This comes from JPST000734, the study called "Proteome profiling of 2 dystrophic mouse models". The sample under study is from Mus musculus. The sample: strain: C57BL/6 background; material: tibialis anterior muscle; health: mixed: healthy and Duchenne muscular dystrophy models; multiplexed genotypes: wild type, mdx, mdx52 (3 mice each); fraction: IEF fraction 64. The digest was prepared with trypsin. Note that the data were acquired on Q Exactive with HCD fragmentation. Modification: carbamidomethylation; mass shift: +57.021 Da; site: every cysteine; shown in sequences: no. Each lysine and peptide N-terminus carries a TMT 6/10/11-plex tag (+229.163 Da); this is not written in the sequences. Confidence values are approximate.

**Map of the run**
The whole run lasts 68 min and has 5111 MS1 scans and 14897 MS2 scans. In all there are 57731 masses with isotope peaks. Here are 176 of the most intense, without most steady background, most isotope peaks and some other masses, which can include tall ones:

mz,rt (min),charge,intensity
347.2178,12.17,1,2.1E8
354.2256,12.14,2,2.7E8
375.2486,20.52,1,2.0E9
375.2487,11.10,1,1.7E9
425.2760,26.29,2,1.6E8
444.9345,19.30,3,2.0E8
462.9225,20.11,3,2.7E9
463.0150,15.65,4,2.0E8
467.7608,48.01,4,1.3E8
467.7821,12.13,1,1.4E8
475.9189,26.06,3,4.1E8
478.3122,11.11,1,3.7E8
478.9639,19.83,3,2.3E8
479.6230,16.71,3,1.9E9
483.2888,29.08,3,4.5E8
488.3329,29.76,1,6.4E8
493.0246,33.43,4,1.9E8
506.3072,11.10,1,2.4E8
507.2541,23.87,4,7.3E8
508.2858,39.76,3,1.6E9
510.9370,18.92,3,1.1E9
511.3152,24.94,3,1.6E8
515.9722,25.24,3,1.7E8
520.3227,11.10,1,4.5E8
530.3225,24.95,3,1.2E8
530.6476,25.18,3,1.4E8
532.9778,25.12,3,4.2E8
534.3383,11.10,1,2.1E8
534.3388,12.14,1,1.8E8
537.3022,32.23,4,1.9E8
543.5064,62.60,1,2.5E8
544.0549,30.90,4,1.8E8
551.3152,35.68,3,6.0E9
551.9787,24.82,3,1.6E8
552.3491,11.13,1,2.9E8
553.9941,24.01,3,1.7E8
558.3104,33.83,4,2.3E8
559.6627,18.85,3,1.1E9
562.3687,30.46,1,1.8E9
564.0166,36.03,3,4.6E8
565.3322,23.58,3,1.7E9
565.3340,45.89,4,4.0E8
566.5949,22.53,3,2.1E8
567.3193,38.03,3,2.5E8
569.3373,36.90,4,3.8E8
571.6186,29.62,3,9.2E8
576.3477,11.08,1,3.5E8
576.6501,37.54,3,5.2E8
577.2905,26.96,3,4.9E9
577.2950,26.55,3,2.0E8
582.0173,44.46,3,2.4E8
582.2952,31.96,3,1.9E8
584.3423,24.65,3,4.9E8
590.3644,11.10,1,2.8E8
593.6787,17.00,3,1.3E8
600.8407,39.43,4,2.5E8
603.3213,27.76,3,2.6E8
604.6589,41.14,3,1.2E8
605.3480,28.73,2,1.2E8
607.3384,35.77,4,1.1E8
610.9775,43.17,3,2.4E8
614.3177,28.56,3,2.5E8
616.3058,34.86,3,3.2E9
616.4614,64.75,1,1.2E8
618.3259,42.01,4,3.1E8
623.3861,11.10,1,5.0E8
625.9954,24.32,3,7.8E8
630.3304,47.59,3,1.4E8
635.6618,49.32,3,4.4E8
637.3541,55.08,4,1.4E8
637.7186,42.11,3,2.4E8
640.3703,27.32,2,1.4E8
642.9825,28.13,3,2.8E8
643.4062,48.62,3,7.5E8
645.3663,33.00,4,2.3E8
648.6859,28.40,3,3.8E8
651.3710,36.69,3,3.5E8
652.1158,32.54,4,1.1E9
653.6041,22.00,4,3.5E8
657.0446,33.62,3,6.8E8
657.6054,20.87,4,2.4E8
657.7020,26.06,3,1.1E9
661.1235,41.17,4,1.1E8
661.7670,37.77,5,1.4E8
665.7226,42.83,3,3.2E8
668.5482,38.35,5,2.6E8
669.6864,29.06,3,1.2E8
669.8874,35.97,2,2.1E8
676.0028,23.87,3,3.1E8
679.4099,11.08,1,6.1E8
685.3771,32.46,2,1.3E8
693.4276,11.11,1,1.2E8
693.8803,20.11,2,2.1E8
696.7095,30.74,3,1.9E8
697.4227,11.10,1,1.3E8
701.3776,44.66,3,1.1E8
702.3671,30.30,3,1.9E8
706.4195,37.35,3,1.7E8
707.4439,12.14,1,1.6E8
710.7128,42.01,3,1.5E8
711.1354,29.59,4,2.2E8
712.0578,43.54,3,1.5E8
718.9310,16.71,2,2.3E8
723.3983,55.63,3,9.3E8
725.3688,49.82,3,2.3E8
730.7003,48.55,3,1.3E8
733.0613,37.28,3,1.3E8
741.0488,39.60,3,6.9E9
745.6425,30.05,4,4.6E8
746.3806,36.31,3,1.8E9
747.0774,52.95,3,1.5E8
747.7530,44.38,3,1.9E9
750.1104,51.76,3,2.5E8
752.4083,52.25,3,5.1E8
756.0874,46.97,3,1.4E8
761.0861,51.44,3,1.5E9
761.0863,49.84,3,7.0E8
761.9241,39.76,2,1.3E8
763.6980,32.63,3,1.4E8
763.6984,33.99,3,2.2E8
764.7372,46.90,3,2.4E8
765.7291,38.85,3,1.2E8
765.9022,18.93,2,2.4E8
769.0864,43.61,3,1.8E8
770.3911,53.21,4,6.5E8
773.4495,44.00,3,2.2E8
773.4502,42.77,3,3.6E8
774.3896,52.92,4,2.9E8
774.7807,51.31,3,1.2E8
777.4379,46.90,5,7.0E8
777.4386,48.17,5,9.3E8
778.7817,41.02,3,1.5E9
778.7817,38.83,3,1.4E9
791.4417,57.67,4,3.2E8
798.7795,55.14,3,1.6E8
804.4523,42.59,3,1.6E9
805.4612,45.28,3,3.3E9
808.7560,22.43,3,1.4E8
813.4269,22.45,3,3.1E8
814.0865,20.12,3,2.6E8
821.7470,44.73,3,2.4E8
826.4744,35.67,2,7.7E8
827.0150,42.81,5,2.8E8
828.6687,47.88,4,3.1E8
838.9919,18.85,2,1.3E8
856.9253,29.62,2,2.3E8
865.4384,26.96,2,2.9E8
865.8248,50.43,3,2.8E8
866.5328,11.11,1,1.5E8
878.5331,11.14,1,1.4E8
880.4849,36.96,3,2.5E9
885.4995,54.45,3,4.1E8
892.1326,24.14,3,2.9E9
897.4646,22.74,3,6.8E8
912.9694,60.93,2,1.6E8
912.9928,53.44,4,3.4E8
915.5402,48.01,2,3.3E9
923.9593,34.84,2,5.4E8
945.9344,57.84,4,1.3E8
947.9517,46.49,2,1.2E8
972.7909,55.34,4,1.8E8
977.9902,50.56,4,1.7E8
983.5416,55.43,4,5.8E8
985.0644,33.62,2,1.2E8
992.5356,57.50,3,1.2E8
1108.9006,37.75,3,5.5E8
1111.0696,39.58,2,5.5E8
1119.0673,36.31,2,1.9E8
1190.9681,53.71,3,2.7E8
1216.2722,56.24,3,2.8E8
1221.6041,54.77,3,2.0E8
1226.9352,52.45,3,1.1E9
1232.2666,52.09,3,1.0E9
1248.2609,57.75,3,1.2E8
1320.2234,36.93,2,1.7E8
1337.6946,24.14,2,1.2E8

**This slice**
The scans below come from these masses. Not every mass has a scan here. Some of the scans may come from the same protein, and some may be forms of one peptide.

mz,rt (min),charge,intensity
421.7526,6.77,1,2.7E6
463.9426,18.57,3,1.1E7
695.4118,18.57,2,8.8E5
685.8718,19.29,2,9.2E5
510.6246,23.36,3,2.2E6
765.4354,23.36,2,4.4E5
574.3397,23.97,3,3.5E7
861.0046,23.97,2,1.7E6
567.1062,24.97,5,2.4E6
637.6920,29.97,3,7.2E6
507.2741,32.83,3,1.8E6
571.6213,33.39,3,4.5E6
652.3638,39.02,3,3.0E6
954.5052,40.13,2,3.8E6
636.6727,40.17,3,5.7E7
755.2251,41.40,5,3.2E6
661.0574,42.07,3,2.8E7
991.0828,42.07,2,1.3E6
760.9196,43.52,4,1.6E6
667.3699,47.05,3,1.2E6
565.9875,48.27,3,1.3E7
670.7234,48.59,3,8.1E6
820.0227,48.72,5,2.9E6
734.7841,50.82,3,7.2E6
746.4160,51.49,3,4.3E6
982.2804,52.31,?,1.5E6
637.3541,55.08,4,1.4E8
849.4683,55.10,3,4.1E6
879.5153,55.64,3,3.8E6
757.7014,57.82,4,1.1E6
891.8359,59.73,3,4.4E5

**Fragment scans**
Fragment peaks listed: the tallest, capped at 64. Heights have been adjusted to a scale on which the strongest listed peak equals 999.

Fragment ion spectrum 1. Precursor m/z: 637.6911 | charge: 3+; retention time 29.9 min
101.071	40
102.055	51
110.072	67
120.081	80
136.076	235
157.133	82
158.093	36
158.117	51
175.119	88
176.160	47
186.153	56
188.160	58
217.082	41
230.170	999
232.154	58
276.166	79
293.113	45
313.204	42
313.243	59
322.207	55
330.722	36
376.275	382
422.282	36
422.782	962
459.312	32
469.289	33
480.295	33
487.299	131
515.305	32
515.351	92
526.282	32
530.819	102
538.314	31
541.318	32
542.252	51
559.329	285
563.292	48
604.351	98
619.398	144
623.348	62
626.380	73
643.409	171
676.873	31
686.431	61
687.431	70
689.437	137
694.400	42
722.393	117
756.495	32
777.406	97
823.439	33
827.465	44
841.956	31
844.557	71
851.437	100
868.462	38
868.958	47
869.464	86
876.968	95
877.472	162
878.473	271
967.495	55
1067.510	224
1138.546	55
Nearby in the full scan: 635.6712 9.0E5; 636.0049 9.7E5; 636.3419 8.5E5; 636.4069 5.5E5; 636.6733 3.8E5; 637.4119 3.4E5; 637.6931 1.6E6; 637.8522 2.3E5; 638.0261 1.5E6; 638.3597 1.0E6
Explained peaks: no assignments
Putative peptide: unassigned

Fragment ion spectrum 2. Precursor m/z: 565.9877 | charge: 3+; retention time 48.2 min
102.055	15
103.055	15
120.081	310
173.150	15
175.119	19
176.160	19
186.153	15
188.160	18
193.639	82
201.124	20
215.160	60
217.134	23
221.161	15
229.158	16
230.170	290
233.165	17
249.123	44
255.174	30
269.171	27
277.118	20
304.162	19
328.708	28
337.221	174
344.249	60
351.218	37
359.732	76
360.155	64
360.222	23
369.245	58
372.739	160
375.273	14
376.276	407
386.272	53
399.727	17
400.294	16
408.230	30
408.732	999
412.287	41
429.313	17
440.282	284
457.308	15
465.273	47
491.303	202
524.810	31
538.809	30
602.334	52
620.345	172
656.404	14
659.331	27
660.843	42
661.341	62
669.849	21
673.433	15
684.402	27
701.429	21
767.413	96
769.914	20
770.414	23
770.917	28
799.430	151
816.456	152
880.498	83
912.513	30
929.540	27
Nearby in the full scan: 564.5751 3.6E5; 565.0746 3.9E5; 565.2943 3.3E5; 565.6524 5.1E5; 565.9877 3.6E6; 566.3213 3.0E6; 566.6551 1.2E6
Explained peaks: 376.28 is y1 +K, 491.30 is y2 +N(+0.98), 620.35 is y3 +E, 767.41 is y4 +F, 880.50 is y5 +L, 386.27 is b1 +R, 193.64 is b1++, 457.31 is b2 +A, 229.16 is b2++, 701.43 is b4 +PF, 351.22 is b4++, 816.46 is b5 +D, 408.73 is b5++, 929.54 is b6 +L, 465.27 is b6++, 538.81 is b7++ +F, 660.84 is b9++ +EN(+0.98), 602.33 is y3-H2O, 440.28 is b2-NH3, 269.17 is b3-NH3++, 684.40 is b4-NH3, 799.43 is b5-NH3, 399.73 is b5-H2O++, 912.51 is b6-NH3, 429.31 is a2, 673.43 is a4, 249.12 is int FE-CO, 277.12 is int FE, 360.16 is int PFD, 102.06 is imm E, 120.08 is imm F, 230.17 is whole tag, 661.34 is b9++ M+1
Putative peptide: RAPFDLFEN(+0.98)K, 99%

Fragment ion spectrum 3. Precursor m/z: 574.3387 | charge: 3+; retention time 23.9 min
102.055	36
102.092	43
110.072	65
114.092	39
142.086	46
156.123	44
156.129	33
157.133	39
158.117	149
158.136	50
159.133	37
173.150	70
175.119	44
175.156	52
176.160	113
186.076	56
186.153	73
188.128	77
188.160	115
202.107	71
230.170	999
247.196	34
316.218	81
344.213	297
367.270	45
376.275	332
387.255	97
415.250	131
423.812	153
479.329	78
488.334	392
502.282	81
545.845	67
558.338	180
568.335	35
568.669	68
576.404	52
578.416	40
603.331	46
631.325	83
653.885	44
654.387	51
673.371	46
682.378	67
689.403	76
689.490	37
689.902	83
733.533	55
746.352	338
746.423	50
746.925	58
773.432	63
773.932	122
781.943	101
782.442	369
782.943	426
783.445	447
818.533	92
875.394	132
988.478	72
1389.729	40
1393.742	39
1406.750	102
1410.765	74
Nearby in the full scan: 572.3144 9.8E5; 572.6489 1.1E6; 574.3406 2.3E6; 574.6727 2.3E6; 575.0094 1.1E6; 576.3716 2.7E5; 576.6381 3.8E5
Explained peaks: 376.28 is y1 +K, 733.53 is y2 +K, 367.27 is y2++, 423.81 is y3++ +I, 488.33 is y4++ +E, 545.85 is y5++ +D, 653.89 is y7++ +SE, 689.40 is y8++ +A, 344.21 is b1 +N, 415.25 is b2 +A, 502.28 is b3 +S, 631.33 is b4 +E, 746.35 is b5 +D, 875.39 is b6 +E, 988.48 is b7 +I, 673.37 is b8++ +K, 479.33 is y4-H2O++, 316.22 is a1, 387.26 is a2, 603.33 is a4, 568.34 is prec-H2O+++, 568.67 is prec-NH3+++, 102.06 is imm E, 230.17 is whole tag, 654.39 is y7++ M+1, 689.90 is y8++ M+1
Putative peptide: NASEDEIKK, 99%

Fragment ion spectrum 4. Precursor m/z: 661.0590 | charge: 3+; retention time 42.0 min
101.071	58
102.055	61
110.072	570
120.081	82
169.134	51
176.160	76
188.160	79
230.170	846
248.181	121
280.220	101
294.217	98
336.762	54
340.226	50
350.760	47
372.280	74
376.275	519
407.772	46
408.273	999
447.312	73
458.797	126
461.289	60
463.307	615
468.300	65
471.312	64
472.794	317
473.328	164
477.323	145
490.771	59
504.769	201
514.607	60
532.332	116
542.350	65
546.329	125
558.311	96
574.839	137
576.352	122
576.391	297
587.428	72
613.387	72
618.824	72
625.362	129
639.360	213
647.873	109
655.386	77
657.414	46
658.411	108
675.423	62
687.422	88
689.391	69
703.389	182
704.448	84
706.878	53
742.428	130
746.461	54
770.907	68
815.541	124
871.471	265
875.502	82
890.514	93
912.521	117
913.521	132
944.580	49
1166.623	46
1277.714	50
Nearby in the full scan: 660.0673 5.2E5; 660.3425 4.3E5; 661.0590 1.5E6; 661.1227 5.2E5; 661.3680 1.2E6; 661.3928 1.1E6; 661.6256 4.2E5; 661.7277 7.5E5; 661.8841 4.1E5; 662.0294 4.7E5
Explained peaks: 376.28 is y1 +K, 463.31 is y2 +S, 576.39 is y3 +L, 704.45 is y4 +Q, 890.51 is y6 +GE, 1166.62 is y8 +EF, 587.43 is b1 +K, 294.22 is b1++, 350.76 is b2++ +L, 815.54 is b3 +D, 408.27 is b3++, 944.58 is b4 +E, 472.79 is b4++, 546.33 is b5++ +F, 574.84 is b6++ +G, 1277.71 is b7 +E, 639.36 is b7++, 703.39 is b8++ +Q, 687.42 is y4-NH3, 655.39 is prec-NH3+++, 101.07 is imm Q, 102.06 is imm E, 120.08 is imm F, 230.17 is whole tag
Putative peptide: KLDEFGEQLSK, 99%

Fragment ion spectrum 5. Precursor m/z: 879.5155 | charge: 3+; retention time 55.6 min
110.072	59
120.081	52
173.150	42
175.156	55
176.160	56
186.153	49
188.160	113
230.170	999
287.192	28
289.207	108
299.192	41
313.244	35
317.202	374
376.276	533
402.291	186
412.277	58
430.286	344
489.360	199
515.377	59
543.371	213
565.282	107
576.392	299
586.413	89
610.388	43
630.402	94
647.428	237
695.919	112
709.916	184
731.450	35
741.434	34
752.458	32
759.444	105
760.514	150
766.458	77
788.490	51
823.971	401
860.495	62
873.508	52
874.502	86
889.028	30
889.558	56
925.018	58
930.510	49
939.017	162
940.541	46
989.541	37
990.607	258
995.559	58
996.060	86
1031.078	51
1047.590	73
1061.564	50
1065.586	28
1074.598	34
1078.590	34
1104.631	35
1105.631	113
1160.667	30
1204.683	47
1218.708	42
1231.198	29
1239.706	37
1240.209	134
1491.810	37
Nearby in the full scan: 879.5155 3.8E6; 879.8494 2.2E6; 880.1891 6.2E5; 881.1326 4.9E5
Explained peaks: 376.28 is y1 +K, 489.36 is y2 +L, 576.39 is y3 +S, 647.43 is y4 +A, 760.51 is y5 +I, 889.56 is y6 +E, 990.61 is y7 +T, 1105.63 is y8 +D, 1218.71 is y9 +I, 788.49 is y10++ +K, 889.03 is y12++ +SN, 1047.59 is y15++ +SET, 1160.67 is y17++ +II, 317.20 is b1 +S, 430.29 is b2 +I, 543.37 is b3 +I, 630.40 is b4 +S, 759.44 is b5 +E, 860.50 is b6 +T, 1061.56 is b8 +SN, 709.92 is b9++ +K, 766.46 is b10++ +I, 823.97 is b11++ +D, 874.50 is b12++ +T, 939.02 is b13++ +E, 995.56 is b14++ +I, 1031.08 is b15++ +A, 1074.60 is b16++ +S, 412.28 is b2-H2O, 741.43 is b5-H2O, 930.51 is b13-NH3++, 1065.59 is b16-H2O++, 289.21 is a1, 402.29 is a2, 515.38 is a3, 731.45 is a5, 873.51 is prec-H2O+++, 230.17 is whole tag, 996.06 is b14++ M+1
Putative peptide: SIISETSNKIDTEIASLK, 99%

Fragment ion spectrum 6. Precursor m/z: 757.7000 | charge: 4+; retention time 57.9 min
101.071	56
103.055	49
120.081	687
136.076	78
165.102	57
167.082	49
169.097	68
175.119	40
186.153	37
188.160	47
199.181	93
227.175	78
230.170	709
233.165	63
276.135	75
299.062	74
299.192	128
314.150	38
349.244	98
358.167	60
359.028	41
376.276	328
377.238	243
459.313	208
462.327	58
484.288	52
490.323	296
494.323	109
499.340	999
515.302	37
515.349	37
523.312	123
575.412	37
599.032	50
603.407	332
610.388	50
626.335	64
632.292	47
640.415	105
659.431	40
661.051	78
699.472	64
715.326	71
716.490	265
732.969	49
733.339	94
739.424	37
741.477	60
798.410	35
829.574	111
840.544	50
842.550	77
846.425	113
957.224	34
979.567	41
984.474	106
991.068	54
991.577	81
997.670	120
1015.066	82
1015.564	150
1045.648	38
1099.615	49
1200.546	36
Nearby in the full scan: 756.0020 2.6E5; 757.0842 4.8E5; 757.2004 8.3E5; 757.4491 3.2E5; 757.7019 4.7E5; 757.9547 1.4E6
Explained peaks: 376.28 is y1 +K, 997.67 is y7, 499.34 is y7++, 494.32 is y11+++, 599.03 is y14+++ +AQD, 991.07 is y16++ +GE, 661.05 is y16+++, 377.24 is b1 +F, 490.32 is b2 +L, 603.41 is b3 +I, 716.49 is b4 +L, 829.57 is b5 +I, 1045.65 is b7 +TD, 1015.07 is b16++, 515.35 is y2-NH3, 699.47 is y4-NH3, 349.24 is a1, 462.33 is a2, 575.41 is a3, 169.10 is int PA, 199.18 is int LI-CO, 227.18 is int LI, 484.29 is int DIVR, 101.07 is imm Q, 120.08 is imm F, 230.17 is whole tag, 991.58 is y16++ M+1, 1015.56 is b16++ M+1
Putative peptide: FLILITDGEAQDIVRDPAIALRK with an M+2 precursor, 40%; alternatively FLILITDGEAQDIVRDPALALRK with an M+2 precursor, 40%; alternatively FLILITDGEAQ(+0.98)DIVRDPAIALRK with an M+1 precursor, 5%

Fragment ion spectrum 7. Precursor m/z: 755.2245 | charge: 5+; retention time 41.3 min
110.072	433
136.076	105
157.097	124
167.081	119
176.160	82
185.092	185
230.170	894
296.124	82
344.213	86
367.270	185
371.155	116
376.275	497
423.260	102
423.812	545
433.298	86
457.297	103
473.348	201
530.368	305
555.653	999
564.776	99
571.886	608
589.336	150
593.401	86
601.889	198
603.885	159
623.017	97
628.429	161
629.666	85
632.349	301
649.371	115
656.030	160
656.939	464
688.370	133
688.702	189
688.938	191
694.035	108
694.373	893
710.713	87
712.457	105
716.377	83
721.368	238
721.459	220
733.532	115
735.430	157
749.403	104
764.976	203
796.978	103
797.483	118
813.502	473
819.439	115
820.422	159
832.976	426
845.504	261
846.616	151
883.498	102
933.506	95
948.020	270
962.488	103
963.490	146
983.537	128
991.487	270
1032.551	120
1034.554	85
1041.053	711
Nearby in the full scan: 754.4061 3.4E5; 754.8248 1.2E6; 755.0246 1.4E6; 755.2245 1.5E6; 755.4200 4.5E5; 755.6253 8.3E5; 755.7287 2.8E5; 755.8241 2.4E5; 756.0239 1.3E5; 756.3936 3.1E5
Explained peaks: 376.28 is y1 +K, 733.53 is y2 +K, 367.27 is y2++, 846.62 is y3 +L, 423.81 is y3++, 473.35 is y4++ +V, 530.37 is y5++ +N, 603.89 is y6++ +M(+15.99), 688.94 is y8++ +GL, 796.98 is y10++ +SE, 423.26 is b3++ +EKE, 601.89 is b4++ +K, 832.98 is b8++, 555.65 is b8+++, 883.50 is b9++ +T, 589.34 is b9+++, 948.02 is b10++ +E, 632.35 is b10+++, 983.54 is b11++ +A, 656.03 is b11+++, 1041.05 is b12++ +D, 694.37 is b12+++, 571.89 is y6-CH4SO++, 656.94 is y8-CH4SO++, 764.98 is y10-CH4SO++, 157.10 is int PS-CO, 167.08 is int PS-H2O, 185.09 is int PS, 371.16 is int ADPS, 136.08 is imm Y, 230.17 is whole tag, 797.48 is y10++ M+1
Putative peptide: EKEKPSYDTEADPSEGLM(+15.99)NVLKK with an M+2 precursor, 99%

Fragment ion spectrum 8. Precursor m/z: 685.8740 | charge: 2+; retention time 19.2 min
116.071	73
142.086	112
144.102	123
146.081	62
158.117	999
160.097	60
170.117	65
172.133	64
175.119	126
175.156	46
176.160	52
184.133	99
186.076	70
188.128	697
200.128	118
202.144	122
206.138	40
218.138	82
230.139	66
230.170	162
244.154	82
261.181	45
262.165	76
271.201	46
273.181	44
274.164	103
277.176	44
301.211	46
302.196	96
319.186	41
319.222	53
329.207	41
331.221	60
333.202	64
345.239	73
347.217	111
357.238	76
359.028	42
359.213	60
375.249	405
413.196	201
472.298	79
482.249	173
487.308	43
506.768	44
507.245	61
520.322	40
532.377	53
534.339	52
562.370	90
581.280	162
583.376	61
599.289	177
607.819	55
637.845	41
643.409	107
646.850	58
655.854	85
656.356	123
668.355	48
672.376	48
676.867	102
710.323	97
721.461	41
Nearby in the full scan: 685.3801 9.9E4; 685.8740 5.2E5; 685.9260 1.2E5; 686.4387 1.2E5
Explained peaks: 175.12 is y1 +R, 532.38 is y2 +K, 506.77 is y6++, 359.21 is b1 +E, 472.30 is b2 +L, 710.32 is b4 +AE(+37.95), 643.41 is y3-H2O, 331.22 is a1, 676.87 is prec-H2O++, 230.17 is whole tag
Putative peptide: ELAEEKR and a calcium ion in place of two protons (+37.947 Da), position not fixed by the fragments, 40%; alternatively other, 60%

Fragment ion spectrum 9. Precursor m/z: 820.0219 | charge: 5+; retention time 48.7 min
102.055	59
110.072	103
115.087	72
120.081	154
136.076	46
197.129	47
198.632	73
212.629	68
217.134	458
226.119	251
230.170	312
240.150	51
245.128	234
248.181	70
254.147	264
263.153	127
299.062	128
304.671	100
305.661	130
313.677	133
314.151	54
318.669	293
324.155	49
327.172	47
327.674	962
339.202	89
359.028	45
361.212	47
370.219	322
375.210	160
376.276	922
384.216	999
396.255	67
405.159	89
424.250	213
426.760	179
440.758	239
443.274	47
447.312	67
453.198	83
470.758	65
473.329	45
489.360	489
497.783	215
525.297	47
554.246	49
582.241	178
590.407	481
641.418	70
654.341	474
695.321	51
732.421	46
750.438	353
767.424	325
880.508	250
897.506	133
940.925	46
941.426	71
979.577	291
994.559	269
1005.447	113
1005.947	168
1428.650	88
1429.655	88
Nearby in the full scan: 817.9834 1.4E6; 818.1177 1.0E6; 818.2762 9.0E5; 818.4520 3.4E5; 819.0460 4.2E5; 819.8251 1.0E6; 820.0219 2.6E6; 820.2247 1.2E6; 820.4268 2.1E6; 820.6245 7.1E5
Explained peaks: 376.28 is y1 +K, 489.36 is y2 +L, 590.41 is y3 +T, 750.44 is y4 +C, 897.51 is y5 +F, 994.56 is y6 +P, 497.78 is y6++, 424.25 is b2 +GH, 212.63 is b2++, 525.30 is b3 +T, 263.15 is b3++, 654.34 is b4 +E, 327.67 is b4++, 767.42 is b5 +I, 384.22 is b5++, 880.51 is b6 +I, 440.76 is b6++, 979.58 is b7 +V, 732.42 is y4-H2O, 254.15 is b3-H2O++, 318.67 is b4-H2O++, 375.21 is b5-H2O++, 396.26 is a2, 197.13 is int VP, 217.13 is int PF-CO, 226.12 is int PQ, 245.13 is int PF, 324.16 is int PPE, 339.20 is int PQL, 405.16 is int PFC, 453.20 is int PPEE, 582.24 is int PPEEE, 695.32 is int PPEEEI, 102.06 is imm E, 110.07 is imm H, 120.08 is imm F, 136.08 is imm Y, 230.17 is whole tag
Putative peptide: GHTEIIVPQLTESYN(+0.98)SHRDPPEEEIPFCTLK, 45%; alternatively GHTEIIVPQLTESYNSHRDPPEEEIPFCTLK with an M+1 precursor, 25%; alternatively GHTEIIVPQ(+0.98)LTESYNSHRDPPEEEIPFCTLK, 10%; alternatively other, 20%

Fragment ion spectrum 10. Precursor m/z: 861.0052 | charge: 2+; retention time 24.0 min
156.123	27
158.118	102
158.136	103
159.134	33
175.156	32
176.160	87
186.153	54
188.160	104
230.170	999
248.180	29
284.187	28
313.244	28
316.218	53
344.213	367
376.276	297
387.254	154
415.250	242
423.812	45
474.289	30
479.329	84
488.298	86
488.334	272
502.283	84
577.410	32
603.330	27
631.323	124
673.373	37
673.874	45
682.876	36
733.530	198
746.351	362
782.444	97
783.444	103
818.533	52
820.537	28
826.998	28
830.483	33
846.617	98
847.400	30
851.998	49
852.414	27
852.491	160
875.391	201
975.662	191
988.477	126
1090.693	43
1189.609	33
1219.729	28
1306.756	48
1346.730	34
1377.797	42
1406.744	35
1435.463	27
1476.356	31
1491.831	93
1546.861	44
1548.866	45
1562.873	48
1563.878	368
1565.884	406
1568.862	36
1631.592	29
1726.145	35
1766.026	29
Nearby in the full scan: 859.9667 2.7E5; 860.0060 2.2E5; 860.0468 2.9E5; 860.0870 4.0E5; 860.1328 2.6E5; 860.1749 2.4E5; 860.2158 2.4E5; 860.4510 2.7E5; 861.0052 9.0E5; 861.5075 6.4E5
The same neutral mass as scan 3, at another charge and at about the same time. Shared peaks include that scan's b4, b5, b6, b7, b8++, y1, y2 and y4++.
Explained peaks: 376.28 is y1 +K, 733.53 is y2 +K, 846.62 is y3 +I, 975.66 is y4 +E, 488.33 is y4++, 1090.69 is y5 +D, 1219.73 is y6 +E, 1306.76 is y7 +S, 1377.80 is y8 +A, 344.21 is b1 +N, 415.25 is b2 +A, 502.28 is b3 +S, 631.32 is b4 +E, 746.35 is b5 +D, 875.39 is b6 +E, 988.48 is b7 +I, 673.37 is b8++ +K, 479.33 is y4-H2O++, 316.22 is a1, 387.25 is a2, 474.29 is a3, 603.33 is a4, 847.40 is a6, 852.00 is prec-H2O++, 852.49 is prec-NH3++, 230.17 is whole tag, 673.87 is b8++ M+1
Putative peptide: NASEDEIKK, 99%

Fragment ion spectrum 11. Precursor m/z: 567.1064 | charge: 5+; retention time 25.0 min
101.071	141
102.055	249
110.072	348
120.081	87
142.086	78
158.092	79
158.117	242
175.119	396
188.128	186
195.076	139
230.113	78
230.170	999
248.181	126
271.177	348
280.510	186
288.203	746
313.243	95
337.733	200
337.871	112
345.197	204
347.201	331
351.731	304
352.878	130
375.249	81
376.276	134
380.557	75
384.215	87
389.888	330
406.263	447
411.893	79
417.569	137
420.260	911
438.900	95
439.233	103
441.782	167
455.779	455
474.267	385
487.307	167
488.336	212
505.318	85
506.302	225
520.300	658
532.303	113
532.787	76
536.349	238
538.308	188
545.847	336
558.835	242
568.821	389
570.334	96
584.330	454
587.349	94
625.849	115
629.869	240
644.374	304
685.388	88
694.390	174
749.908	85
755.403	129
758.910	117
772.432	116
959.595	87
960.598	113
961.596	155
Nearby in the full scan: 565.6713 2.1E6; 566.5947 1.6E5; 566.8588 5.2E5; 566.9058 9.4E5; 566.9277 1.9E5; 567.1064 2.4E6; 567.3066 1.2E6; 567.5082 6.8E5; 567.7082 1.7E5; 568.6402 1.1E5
Explained peaks: 175.12 is y1 +R, 288.20 is y2 +L, 474.27 is y4 +GE, 587.35 is y5 +L, 644.37 is y6 +G, 772.43 is y7 +Q, 629.87 is y9++ +KE, 694.39 is y10++ +E, 758.91 is y11++ +E, 345.20 is b1 +D, 351.73 is b2++ +K, 420.26 is b3++ +H, 280.51 is b3+++, 455.78 is b4++ +A, 520.30 is b5++ +E, 347.20 is b5+++, 584.33 is b6++ +Q, 389.89 is b6+++, 438.90 is b7+++ +M(+15.99), 158.09 is y1-NH3, 271.18 is y2-NH3, 755.40 is y7-NH3, 685.39 is y10-H2O++, 749.91 is y11-H2O++, 487.31 is int EK, 101.07 is imm Q, 102.06 is imm E, 110.07 is imm H, 230.17 is whole tag, 439.23 is b7+++ M+1
Putative peptide: DKHAEQM(+15.99)EEKEQGLGELR with an M+1 precursor, 99%

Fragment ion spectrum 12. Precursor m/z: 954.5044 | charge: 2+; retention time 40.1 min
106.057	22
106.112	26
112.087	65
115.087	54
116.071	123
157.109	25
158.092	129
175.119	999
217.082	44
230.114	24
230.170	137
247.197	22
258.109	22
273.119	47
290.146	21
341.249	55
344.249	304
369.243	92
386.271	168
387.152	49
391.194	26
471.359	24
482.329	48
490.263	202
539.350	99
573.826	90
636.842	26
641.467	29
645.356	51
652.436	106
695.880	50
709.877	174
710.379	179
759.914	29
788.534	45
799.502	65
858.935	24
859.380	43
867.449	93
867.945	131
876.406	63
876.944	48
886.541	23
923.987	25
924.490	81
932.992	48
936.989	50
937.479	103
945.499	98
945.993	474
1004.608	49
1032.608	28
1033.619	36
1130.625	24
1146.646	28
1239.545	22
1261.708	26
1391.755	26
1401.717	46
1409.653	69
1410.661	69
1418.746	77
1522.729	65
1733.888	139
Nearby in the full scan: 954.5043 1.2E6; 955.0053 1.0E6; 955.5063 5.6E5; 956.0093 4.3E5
Explained peaks: 175.12 is y1 +R, 290.15 is y2 +D, 391.19 is y3 +T, 490.26 is y4 +V, 876.41 is y7 +NE(+14.02)E, 1239.55 is y10 +FSE, 1409.65 is y12 +GI, 1522.73 is y13 +I, 386.27 is b1 +R, 1032.61 is b7, 1146.65 is b8 +N, 573.83 is b8++, 645.36 is b9++ +E(+14.02), 1418.75 is b10 +E, 709.88 is b10++, 1733.89 is b13 +VTD, 867.45 is b13++, 157.11 is y1-H2O, 158.09 is y1-NH3, 273.12 is y2-NH3, 859.38 is y7-NH3, 482.33 is b2-NH3, 539.35 is b3-NH3, 652.44 is b4-NH3, 799.50 is b5-NH3, 886.54 is b6-NH3, 636.84 is b9-NH3++, 1401.72 is b10-NH3, 858.94 is b13-NH3++, 471.36 is a2, 1004.61 is a7, 945.50 is prec-H2O++, 945.99 is prec-NH3++, 217.08 is int SE, 230.11 is int NE(+14.02)-CO, 258.11 is int NE(+14.02), 387.15 is int ENE(+14.02), 112.09 is imm R-NH3, 230.17 is whole tag, 710.38 is b10++ M+1, 867.95 is b13++ M+1, 1033.62 is b7 M+1, 1410.66 is y12 M+1
Putative peptide: RIGIFSENE(+14.02)EVTDR, 85%; alternatively RIGIFSENEE(+14.02)VTDR, 5%
The peaks do not settle the modification site.

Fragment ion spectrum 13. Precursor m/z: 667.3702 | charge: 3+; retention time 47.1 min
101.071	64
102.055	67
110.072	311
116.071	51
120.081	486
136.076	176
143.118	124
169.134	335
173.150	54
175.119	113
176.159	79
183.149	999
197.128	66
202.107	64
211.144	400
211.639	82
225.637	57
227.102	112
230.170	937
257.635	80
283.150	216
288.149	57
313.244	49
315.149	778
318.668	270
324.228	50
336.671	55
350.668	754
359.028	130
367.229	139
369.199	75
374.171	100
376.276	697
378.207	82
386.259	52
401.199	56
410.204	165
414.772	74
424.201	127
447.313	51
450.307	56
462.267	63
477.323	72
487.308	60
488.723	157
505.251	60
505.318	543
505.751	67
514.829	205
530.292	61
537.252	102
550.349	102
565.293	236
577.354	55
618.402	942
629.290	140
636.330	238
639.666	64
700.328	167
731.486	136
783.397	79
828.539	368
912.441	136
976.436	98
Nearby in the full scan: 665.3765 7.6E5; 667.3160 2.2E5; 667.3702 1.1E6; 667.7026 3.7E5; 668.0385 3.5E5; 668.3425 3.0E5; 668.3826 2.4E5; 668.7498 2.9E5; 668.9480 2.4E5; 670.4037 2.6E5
Explained peaks: 376.28 is y1 +K, 505.32 is y2 +E, 618.40 is y3 +L, 731.49 is y4 +I, 828.54 is y5 +P, 414.77 is y5++, 577.35 is y8++ +EPV, 257.64 is b2++ +M(+15.99)H, 629.29 is b3 +D, 315.15 is b3++, 700.33 is b4 +A, 350.67 is b4++, 424.20 is b5++ +F, 976.44 is b6 +E, 488.72 is b6++, 537.25 is b7++ +P, 487.31 is y2-H2O, 565.29 is b3-CH4SO, 636.33 is b4-CH4SO, 783.40 is b5-CH4SO, 912.44 is b6-CH4SO, 169.13 is int PV-CO, 183.15 is int PI-CO, 197.13 is int PV, 211.14 is int PI, 227.10 is int EP, 324.23 is int PIL, 374.17 is int FEP, 102.06 is imm E, 110.07 is imm H, 120.08 is imm F, 230.17 is whole tag
Putative peptide: M(+15.99)HDAFEPVPILEK, 99%

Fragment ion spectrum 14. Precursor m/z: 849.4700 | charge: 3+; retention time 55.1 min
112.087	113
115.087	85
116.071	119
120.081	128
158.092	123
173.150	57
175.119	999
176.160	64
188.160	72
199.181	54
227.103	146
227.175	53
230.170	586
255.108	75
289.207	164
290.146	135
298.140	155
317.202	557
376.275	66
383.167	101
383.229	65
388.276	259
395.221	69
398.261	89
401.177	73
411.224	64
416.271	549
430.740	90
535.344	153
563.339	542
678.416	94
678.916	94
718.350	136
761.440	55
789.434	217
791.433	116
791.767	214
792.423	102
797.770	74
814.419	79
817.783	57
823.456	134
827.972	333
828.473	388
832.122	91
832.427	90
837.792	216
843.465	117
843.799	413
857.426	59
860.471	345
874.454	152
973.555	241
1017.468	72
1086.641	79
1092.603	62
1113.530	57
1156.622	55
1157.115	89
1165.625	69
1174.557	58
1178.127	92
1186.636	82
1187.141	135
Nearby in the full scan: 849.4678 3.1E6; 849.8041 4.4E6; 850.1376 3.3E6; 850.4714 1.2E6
Explained peaks: 175.12 is y1 +R, 290.15 is y2 +D, 317.20 is b1 +S, 416.27 is b2 +V, 563.34 is b3 +F, 789.43 is b5 +PE, 860.47 is b6 +A, 973.56 is b7 +I, 1086.64 is b8 +I, 678.42 is b10++ +IR, 827.97 is b13++ +PSD, 1186.64 is b19++, 158.09 is y1-NH3, 401.18 is y3-H2O, 874.45 is y7-H2O, 1174.56 is y10-NH3, 398.26 is b2-H2O, 1178.13 is b19-NH3++, 289.21 is a1, 388.28 is a2, 535.34 is a3, 761.44 is a5, 843.47 is prec-H2O+++, 843.80 is prec-NH3+++, 199.18 is int II-CO, 227.10 is int PE, 227.18 is int II, 298.14 is int PEA, 411.22 is int PEAI, 112.09 is imm R-NH3, 120.08 is imm F, 230.17 is whole tag, 678.92 is b10++ M+1, 828.47 is b13++ M+1, 1187.14 is b19++ M+1
Putative peptide: SVFPEAIIIRPSDIFGREDR, 99%

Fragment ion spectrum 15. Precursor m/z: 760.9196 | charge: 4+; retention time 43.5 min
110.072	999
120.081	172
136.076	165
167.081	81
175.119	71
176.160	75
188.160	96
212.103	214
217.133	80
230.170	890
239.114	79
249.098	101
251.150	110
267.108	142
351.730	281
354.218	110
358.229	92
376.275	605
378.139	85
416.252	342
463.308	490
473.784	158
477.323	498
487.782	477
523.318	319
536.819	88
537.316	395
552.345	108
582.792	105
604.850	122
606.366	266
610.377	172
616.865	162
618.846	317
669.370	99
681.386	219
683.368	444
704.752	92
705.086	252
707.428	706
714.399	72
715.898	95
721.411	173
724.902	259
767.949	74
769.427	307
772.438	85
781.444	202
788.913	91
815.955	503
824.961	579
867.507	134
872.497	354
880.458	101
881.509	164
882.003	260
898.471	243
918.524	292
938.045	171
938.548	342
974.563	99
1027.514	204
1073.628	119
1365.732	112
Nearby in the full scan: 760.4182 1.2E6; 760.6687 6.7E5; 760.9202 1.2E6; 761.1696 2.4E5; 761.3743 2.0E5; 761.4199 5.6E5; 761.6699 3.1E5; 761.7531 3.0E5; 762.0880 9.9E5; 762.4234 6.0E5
Explained peaks: 376.28 is y1 +K, 477.32 is y2 +T, 606.37 is y3 +E, 769.43 is y4 +Y, 898.47 is y5 +E, 1027.51 is y6 +E, 582.79 is y7++ +H, 358.23 is b1 +Q, 552.35 is b6++, 616.87 is b7++ +E, 681.39 is b8++ +E, 724.90 is b9++ +S, 781.44 is b10++ +I, 824.96 is b11++ +S, 881.51 is b12++ +I, 938.05 is b13++ +L, 714.40 is b15+++ +HE, 880.46 is y5-H2O, 715.90 is b9-H2O++, 772.44 is b10-H2O++, 815.96 is b11-H2O++, 872.50 is b12-H2O++, 239.11 is int HE-CO, 249.10 is int HE-H2O, 251.15 is int LH, 267.11 is int HE, 110.07 is imm H, 136.08 is imm Y, 230.17 is whole tag, 882.00 is b12++ M+1, 938.55 is b13++ M+1
Putative peptide: QTLSSKEESISILHEEYETK with an M+2 precursor, 99%

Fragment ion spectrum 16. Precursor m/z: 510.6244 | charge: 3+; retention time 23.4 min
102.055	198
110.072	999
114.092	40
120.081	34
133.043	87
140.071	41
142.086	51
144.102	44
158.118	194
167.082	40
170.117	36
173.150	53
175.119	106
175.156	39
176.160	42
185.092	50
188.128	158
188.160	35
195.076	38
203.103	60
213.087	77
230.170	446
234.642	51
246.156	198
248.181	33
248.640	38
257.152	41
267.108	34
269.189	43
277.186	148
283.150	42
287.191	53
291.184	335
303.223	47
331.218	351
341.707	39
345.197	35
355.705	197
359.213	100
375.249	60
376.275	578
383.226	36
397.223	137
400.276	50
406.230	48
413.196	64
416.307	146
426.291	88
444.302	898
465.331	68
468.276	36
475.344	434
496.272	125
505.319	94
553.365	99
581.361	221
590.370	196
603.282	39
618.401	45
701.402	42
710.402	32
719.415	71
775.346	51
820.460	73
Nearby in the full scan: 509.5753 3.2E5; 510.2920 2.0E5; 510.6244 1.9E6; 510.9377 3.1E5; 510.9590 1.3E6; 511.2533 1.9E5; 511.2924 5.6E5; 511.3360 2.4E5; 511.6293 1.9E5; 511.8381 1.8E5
Explained peaks: 376.28 is y1 +K, 475.34 is y2 +V, 590.37 is y3 +D, 719.42 is y4 +E, 820.46 is y5 +T, 331.22 is b1 +T, 444.30 is b2 +L, 581.36 is b3 +H, 291.18 is b3++, 710.40 is b4 +E, 355.71 is b4++, 406.23 is b5++ +T, 701.40 is y4-H2O, 426.29 is b2-H2O, 397.22 is b5-H2O++, 303.22 is a1, 416.31 is a2, 553.37 is a3, 267.11 is int HE, 102.06 is imm E, 110.07 is imm H, 230.17 is whole tag
Putative peptide: TLHETEDVK, 99%

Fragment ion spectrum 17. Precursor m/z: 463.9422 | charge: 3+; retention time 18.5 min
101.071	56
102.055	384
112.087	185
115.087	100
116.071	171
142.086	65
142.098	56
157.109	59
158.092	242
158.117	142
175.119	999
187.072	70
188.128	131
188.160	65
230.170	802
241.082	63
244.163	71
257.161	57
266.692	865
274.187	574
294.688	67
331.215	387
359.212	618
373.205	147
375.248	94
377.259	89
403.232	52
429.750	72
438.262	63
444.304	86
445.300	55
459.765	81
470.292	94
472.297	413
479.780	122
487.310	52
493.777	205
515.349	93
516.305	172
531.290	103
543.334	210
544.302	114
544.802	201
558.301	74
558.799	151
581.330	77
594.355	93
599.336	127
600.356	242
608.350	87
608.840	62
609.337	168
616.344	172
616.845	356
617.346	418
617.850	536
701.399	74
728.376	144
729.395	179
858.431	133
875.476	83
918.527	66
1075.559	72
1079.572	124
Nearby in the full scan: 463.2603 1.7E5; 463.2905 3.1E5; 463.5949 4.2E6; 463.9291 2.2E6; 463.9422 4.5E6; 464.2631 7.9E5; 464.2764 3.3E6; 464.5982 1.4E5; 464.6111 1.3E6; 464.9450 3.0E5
Explained peaks: 175.12 is y1 +R, 266.69 is y2++ +K, 331.22 is y3++ +E, 918.53 is y6 +AGE, 459.77 is y6++, 516.31 is y7++ +I, 359.21 is b1 +E, 472.30 is b2 +I, 543.33 is b3 +A, 600.36 is b4 +G, 729.40 is b5 +E, 858.43 is b6 +E, 608.35 is b7++ +K, 157.11 is y1-H2O, 158.09 is y1-NH3, 515.35 is y2-NH3, 599.34 is b7-H2O++, 444.30 is a2, 701.40 is a5, 187.07 is int GE, 487.31 is int EK, 102.06 is imm E, 112.09 is imm R-NH3, 230.17 is whole tag
Putative peptide: EIAGEEKR, 99%

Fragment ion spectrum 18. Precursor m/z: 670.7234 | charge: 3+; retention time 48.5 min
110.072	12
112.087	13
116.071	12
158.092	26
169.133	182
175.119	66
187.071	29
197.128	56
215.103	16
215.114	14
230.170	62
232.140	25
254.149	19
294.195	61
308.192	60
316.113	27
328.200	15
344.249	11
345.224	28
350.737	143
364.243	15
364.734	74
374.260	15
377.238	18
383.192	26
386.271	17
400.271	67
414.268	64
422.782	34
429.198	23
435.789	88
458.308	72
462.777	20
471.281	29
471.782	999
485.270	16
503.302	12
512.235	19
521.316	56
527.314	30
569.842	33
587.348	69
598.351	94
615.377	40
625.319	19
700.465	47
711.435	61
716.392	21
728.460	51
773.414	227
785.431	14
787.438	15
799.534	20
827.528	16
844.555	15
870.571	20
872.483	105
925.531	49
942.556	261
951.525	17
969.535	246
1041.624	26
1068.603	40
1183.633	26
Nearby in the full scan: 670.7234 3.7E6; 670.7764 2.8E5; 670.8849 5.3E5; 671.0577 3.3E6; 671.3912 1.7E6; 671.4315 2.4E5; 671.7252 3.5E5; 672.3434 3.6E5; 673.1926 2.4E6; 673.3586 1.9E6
Explained peaks: 175.12 is y1 +R, 232.14 is y2 +G, 345.22 is y3 +L, 458.31 is y4 +L, 587.35 is y5 +E, 716.39 is y6 +E, 773.41 is y7 +G, 872.48 is y8 +V, 969.54 is y9 +P, 485.27 is y9++, 1068.60 is y10 +V, 1183.63 is y11 +D, 386.27 is b1 +R, 615.38 is b4 +TGA, 308.19 is b4++, 728.46 is b5 +I, 364.73 is b5++, 827.53 is b6 +V, 414.27 is b6++, 942.56 is b7 +D, 471.78 is b7++, 1041.62 is b8 +V, 521.32 is b8++, 569.84 is b9++ +P, 158.09 is y1-NH3, 215.11 is y2-NH3, 328.20 is y3-NH3, 951.53 is y9-H2O, 527.31 is b3-NH3, 598.35 is b4-NH3, 711.44 is b5-NH3, 925.53 is b7-NH3, 462.78 is b7-H2O++, 700.47 is a5, 799.53 is a6, 169.13 is int VP-CO, 187.07 is int GE, 197.13 is int VP, 215.10 is int VD, 254.15 is int PVG, 316.11 is int GEE, 383.19 is int PVGE, 429.20 is int GEEL, 512.24 is int PVGEE, 625.32 is int PVGEEL, 112.09 is imm R-NH3, 230.17 is whole tag
Putative peptide: RTGAIVDVPVGEELLGR, 99%

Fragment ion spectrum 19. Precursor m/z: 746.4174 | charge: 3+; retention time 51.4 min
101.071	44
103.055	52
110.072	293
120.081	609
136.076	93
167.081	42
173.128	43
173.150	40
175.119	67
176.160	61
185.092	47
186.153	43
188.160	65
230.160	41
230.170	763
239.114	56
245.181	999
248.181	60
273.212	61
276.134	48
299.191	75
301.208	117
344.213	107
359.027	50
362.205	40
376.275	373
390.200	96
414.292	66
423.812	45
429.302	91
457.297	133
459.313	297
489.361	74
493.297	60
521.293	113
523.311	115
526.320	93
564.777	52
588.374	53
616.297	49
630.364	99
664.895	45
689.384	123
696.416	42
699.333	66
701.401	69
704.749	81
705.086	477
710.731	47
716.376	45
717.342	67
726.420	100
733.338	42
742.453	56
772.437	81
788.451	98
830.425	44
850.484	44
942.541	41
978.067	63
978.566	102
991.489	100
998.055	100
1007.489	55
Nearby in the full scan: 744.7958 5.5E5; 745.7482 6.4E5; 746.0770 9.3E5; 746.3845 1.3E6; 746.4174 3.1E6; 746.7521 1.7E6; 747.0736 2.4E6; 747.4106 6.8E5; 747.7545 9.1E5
Explained peaks: no assignments
Putative peptide: no confident match

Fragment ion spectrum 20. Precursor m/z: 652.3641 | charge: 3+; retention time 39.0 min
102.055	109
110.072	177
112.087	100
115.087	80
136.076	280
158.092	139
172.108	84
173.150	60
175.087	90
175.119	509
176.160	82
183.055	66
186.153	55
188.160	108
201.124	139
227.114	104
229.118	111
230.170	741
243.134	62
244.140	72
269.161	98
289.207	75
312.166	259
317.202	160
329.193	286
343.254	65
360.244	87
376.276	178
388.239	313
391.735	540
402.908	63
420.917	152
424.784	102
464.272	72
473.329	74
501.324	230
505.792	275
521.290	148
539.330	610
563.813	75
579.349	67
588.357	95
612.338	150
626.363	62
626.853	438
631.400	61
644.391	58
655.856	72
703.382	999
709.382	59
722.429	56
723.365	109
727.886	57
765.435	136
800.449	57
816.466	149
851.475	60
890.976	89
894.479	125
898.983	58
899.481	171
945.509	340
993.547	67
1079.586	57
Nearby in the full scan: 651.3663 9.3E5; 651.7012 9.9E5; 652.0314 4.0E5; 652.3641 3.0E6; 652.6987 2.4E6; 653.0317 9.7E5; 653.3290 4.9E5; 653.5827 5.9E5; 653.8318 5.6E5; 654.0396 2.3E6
Explained peaks: 175.12 is y1 +R, 329.19 is y3 +PG, 539.33 is y5 +PL, 391.74 is y7++ +SR, 505.79 is y9++ +VE, 626.85 is y11++ +IE, 727.89 is y13++ +SD, 317.20 is b1 +S, 388.24 is b2 +A, 501.32 is b3 +I, 588.36 is b4 +S, 703.38 is b5 +D, 816.47 is b6 +I, 945.51 is b7 +E, 158.09 is y1-NH3, 312.17 is y3-NH3, 765.44 is y7-NH3, 894.48 is y8-NH3, 993.55 is y9-NH3, 289.21 is a1, 360.24 is a2, 473.33 is a3, 201.12 is int IS, 229.12 is int DI, 243.13 is int IE, 244.14 is int SR, 102.06 is imm E, 112.09 is imm R-NH3, 230.17 is whole tag
Putative peptide: SAISDIEVESRPLPGR, 99%

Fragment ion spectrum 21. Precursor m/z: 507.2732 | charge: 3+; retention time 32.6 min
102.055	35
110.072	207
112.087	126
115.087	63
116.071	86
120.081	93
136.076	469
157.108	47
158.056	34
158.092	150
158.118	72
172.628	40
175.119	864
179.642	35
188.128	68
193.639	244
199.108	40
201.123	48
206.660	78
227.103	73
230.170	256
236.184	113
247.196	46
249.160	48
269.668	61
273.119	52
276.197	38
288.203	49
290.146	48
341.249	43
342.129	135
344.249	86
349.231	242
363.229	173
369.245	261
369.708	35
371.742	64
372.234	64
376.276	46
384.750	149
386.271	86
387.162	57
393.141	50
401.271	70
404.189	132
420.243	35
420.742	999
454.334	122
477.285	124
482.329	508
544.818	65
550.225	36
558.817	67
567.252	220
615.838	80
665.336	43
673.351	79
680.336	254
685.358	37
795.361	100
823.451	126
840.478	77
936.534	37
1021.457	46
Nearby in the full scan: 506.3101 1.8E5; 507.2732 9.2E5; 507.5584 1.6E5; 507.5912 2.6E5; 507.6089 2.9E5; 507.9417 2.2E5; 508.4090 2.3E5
Explained peaks: 175.12 is y1 +R, 290.15 is y2 +D, 404.19 is y3 +N, 567.25 is y4 +Y, 680.34 is y5 +L, 795.36 is y6 +D, 1021.46 is y8 +PE, 386.27 is b1 +R, 193.64 is b1++, 363.23 is b4++ +LPE, 840.48 is b5 +D, 420.74 is b5++, 477.29 is b6++ +L, 558.82 is b7++ +Y, 615.84 is b8++ +N, 673.35 is b9++ +D, 157.11 is y1-H2O, 158.09 is y1-NH3, 273.12 is y2-NH3, 387.16 is y3-NH3, 550.23 is y4-NH3, 482.33 is b2-NH3, 823.45 is b5-NH3, 936.53 is b6-NH3, 199.11 is int PE-CO, 227.10 is int PE, 342.13 is int PED, 393.14 is int YND, 102.06 is imm E, 112.09 is imm R-NH3, 136.08 is imm Y, 230.17 is whole tag
Putative peptide: RLPEDLYNDR, 99%

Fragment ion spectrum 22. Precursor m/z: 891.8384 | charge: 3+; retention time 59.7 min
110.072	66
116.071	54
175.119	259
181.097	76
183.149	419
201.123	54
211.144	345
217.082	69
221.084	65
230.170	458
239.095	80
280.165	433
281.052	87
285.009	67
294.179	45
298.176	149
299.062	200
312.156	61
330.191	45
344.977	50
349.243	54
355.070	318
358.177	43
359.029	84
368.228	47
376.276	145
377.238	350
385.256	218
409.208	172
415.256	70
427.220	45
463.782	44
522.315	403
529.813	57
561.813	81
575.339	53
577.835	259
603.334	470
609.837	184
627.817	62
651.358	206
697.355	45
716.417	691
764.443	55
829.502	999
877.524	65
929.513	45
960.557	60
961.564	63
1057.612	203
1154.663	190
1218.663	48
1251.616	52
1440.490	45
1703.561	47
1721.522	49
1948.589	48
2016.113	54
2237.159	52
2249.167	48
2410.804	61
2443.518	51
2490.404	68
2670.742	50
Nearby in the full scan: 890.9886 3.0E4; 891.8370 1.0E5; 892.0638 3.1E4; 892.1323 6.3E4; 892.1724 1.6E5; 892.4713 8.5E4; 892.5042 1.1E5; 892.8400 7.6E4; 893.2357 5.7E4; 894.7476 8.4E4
Explained peaks: 175.12 is y1 +R, 385.26 is y3 +PL, 522.32 is y4 +H, 651.36 is y5 +E, 764.44 is y6 +I, 877.52 is y7 +L, 1218.66 is y10 +PPM(+15.99), 609.84 is y10++, 377.24 is b1 +F, 603.33 is b3 +PE, 716.42 is b4 +L, 829.50 is b5 +L, 368.23 is y3-NH3, 960.56 is y8-CH4SO, 1057.61 is y9-CH4SO, 1154.66 is y10-CH4SO, 577.84 is y10-CH4SO++, 349.24 is a1, 575.34 is a3, 183.15 is int LP-CO, 201.12 is int LS, 211.14 is int LP, 217.08 is int SE, 280.17 is int PLS-H2O, 298.18 is int PLS, 358.18 is int PM(+15.99)L, 427.22 is int PLSE, 697.36 is int PPM(+15.99)LIE, 110.07 is imm H, 230.17 is whole tag, 961.56 is y8-CH4SO M+1
Putative peptide: FPELLPLSELSPPM(+15.99)LIEHPLR, 99%

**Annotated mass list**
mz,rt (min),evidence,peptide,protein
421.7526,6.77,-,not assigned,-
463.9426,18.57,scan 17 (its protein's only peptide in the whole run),EIAGEEKR,Col6a6 (rests on one peptide)
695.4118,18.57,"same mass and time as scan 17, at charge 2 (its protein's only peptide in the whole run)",EIAGEEKR,Col6a6 (rests on one peptide)
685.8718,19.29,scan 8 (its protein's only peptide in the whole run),ELAEEKR with a calcium ion in place of two protons (+37.947 Da) (unlocalised) (only a guess),"Ftl1 (or a close relative), if the peptide is right (rests on one peptide)"
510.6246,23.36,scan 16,TLHETEDVK,Uqcrb
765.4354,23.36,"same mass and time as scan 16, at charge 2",TLHETEDVK,Uqcrb
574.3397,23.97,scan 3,NASEDEIKK,Dnajc7
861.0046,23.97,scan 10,NASEDEIKK,Dnajc7
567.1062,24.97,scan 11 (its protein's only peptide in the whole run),DKHAEQM(+15.99)EEKEQGLGELR with an M+1 precursor,Golga4 (rests on one peptide)
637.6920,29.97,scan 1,not assigned,-
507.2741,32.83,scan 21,RLPEDLYNDR,Uqcrb
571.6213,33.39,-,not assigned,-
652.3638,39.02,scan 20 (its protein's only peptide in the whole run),SAISDIEVESRPLPGR,Vars2 (rests on one peptide)
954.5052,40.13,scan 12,RIGIFSENE(+14.02)EVTDR (site uncertain),Atp2a1
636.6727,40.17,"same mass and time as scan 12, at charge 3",RIGIFSENE(+14.02)EVTDR (site uncertain),Atp2a1
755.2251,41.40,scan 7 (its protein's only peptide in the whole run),EKEKPSYDTEADPSEGLM(+15.99)NVLKK with an M+2 precursor,Cacybp (rests on one peptide)
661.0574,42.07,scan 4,KLDEFGEQLSK,Atp2a1 (or a close relative)
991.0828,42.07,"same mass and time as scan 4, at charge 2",KLDEFGEQLSK,Atp2a1 (or a close relative)
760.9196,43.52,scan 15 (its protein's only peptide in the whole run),QTLSSKEESISILHEEYETK with an M+2 precursor,Golga4 (rests on one peptide)
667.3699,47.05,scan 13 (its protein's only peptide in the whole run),M(+15.99)HDAFEPVPILEK,Vps39 (rests on one peptide)
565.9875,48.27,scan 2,RAPFDLFEN(+0.98)K,Hsp90ab1
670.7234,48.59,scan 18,RTGAIVDVPVGEELLGR,Atp5f1a
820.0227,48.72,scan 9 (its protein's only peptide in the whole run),GHTEIIVPQLTESYN(+0.98)SHRDPPEEEIPFCTLK (modification uncertain),Uba6 (rests on one peptide)
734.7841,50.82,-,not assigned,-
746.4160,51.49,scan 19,not assigned,-
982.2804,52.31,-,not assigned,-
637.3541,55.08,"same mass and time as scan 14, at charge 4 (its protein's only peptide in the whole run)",SVFPEAIIIRPSDIFGREDR,Ndufa9 (rests on one peptide)
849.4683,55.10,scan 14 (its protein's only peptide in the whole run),SVFPEAIIIRPSDIFGREDR,Ndufa9 (rests on one peptide)
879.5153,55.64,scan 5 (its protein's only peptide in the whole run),SIISETSNKIDTEIASLK,Ccdc90b (rests on one peptide)
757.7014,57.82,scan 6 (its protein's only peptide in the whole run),FLILITDGEAQDIVRDPAIALRK with an M+2 precursor (I or L uncertain),Col6a6 (rests on one peptide)
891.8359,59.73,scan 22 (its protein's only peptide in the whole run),FPELLPLSELSPPM(+15.99)LIEHPLR,Ubr2 (rests on one peptide)

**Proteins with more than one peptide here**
- Scans 4 and 12: 2 peptides of Sarcoplasmic/endoplasmic reticulum calcium ATPase 1 (Atp2a1, Q8R429). These scans cover residues 252-262 and 638-651 of its 994 residues. 1 of the peptides could also come from a close relative.
- Scans 6 and 17: 2 peptides of Collagen alpha-6(VI) chain (Col6a6, Q8C6K9). These scans cover residues 581-588 and 724-746 of its 2265 residues.
- Scans 11 and 15: 2 peptides of Golgin subfamily A member 4 (Golga4, Q91VW5). These scans cover residues 945-964 and 1075-1092 of its 2238 residues.
- Scans 16 and 21: 2 peptides of Cytochrome b-c1 complex subunit 7 (Uqcrb, Q9D855). These scans cover residues 37-45 and 50-59 of its 111 residues.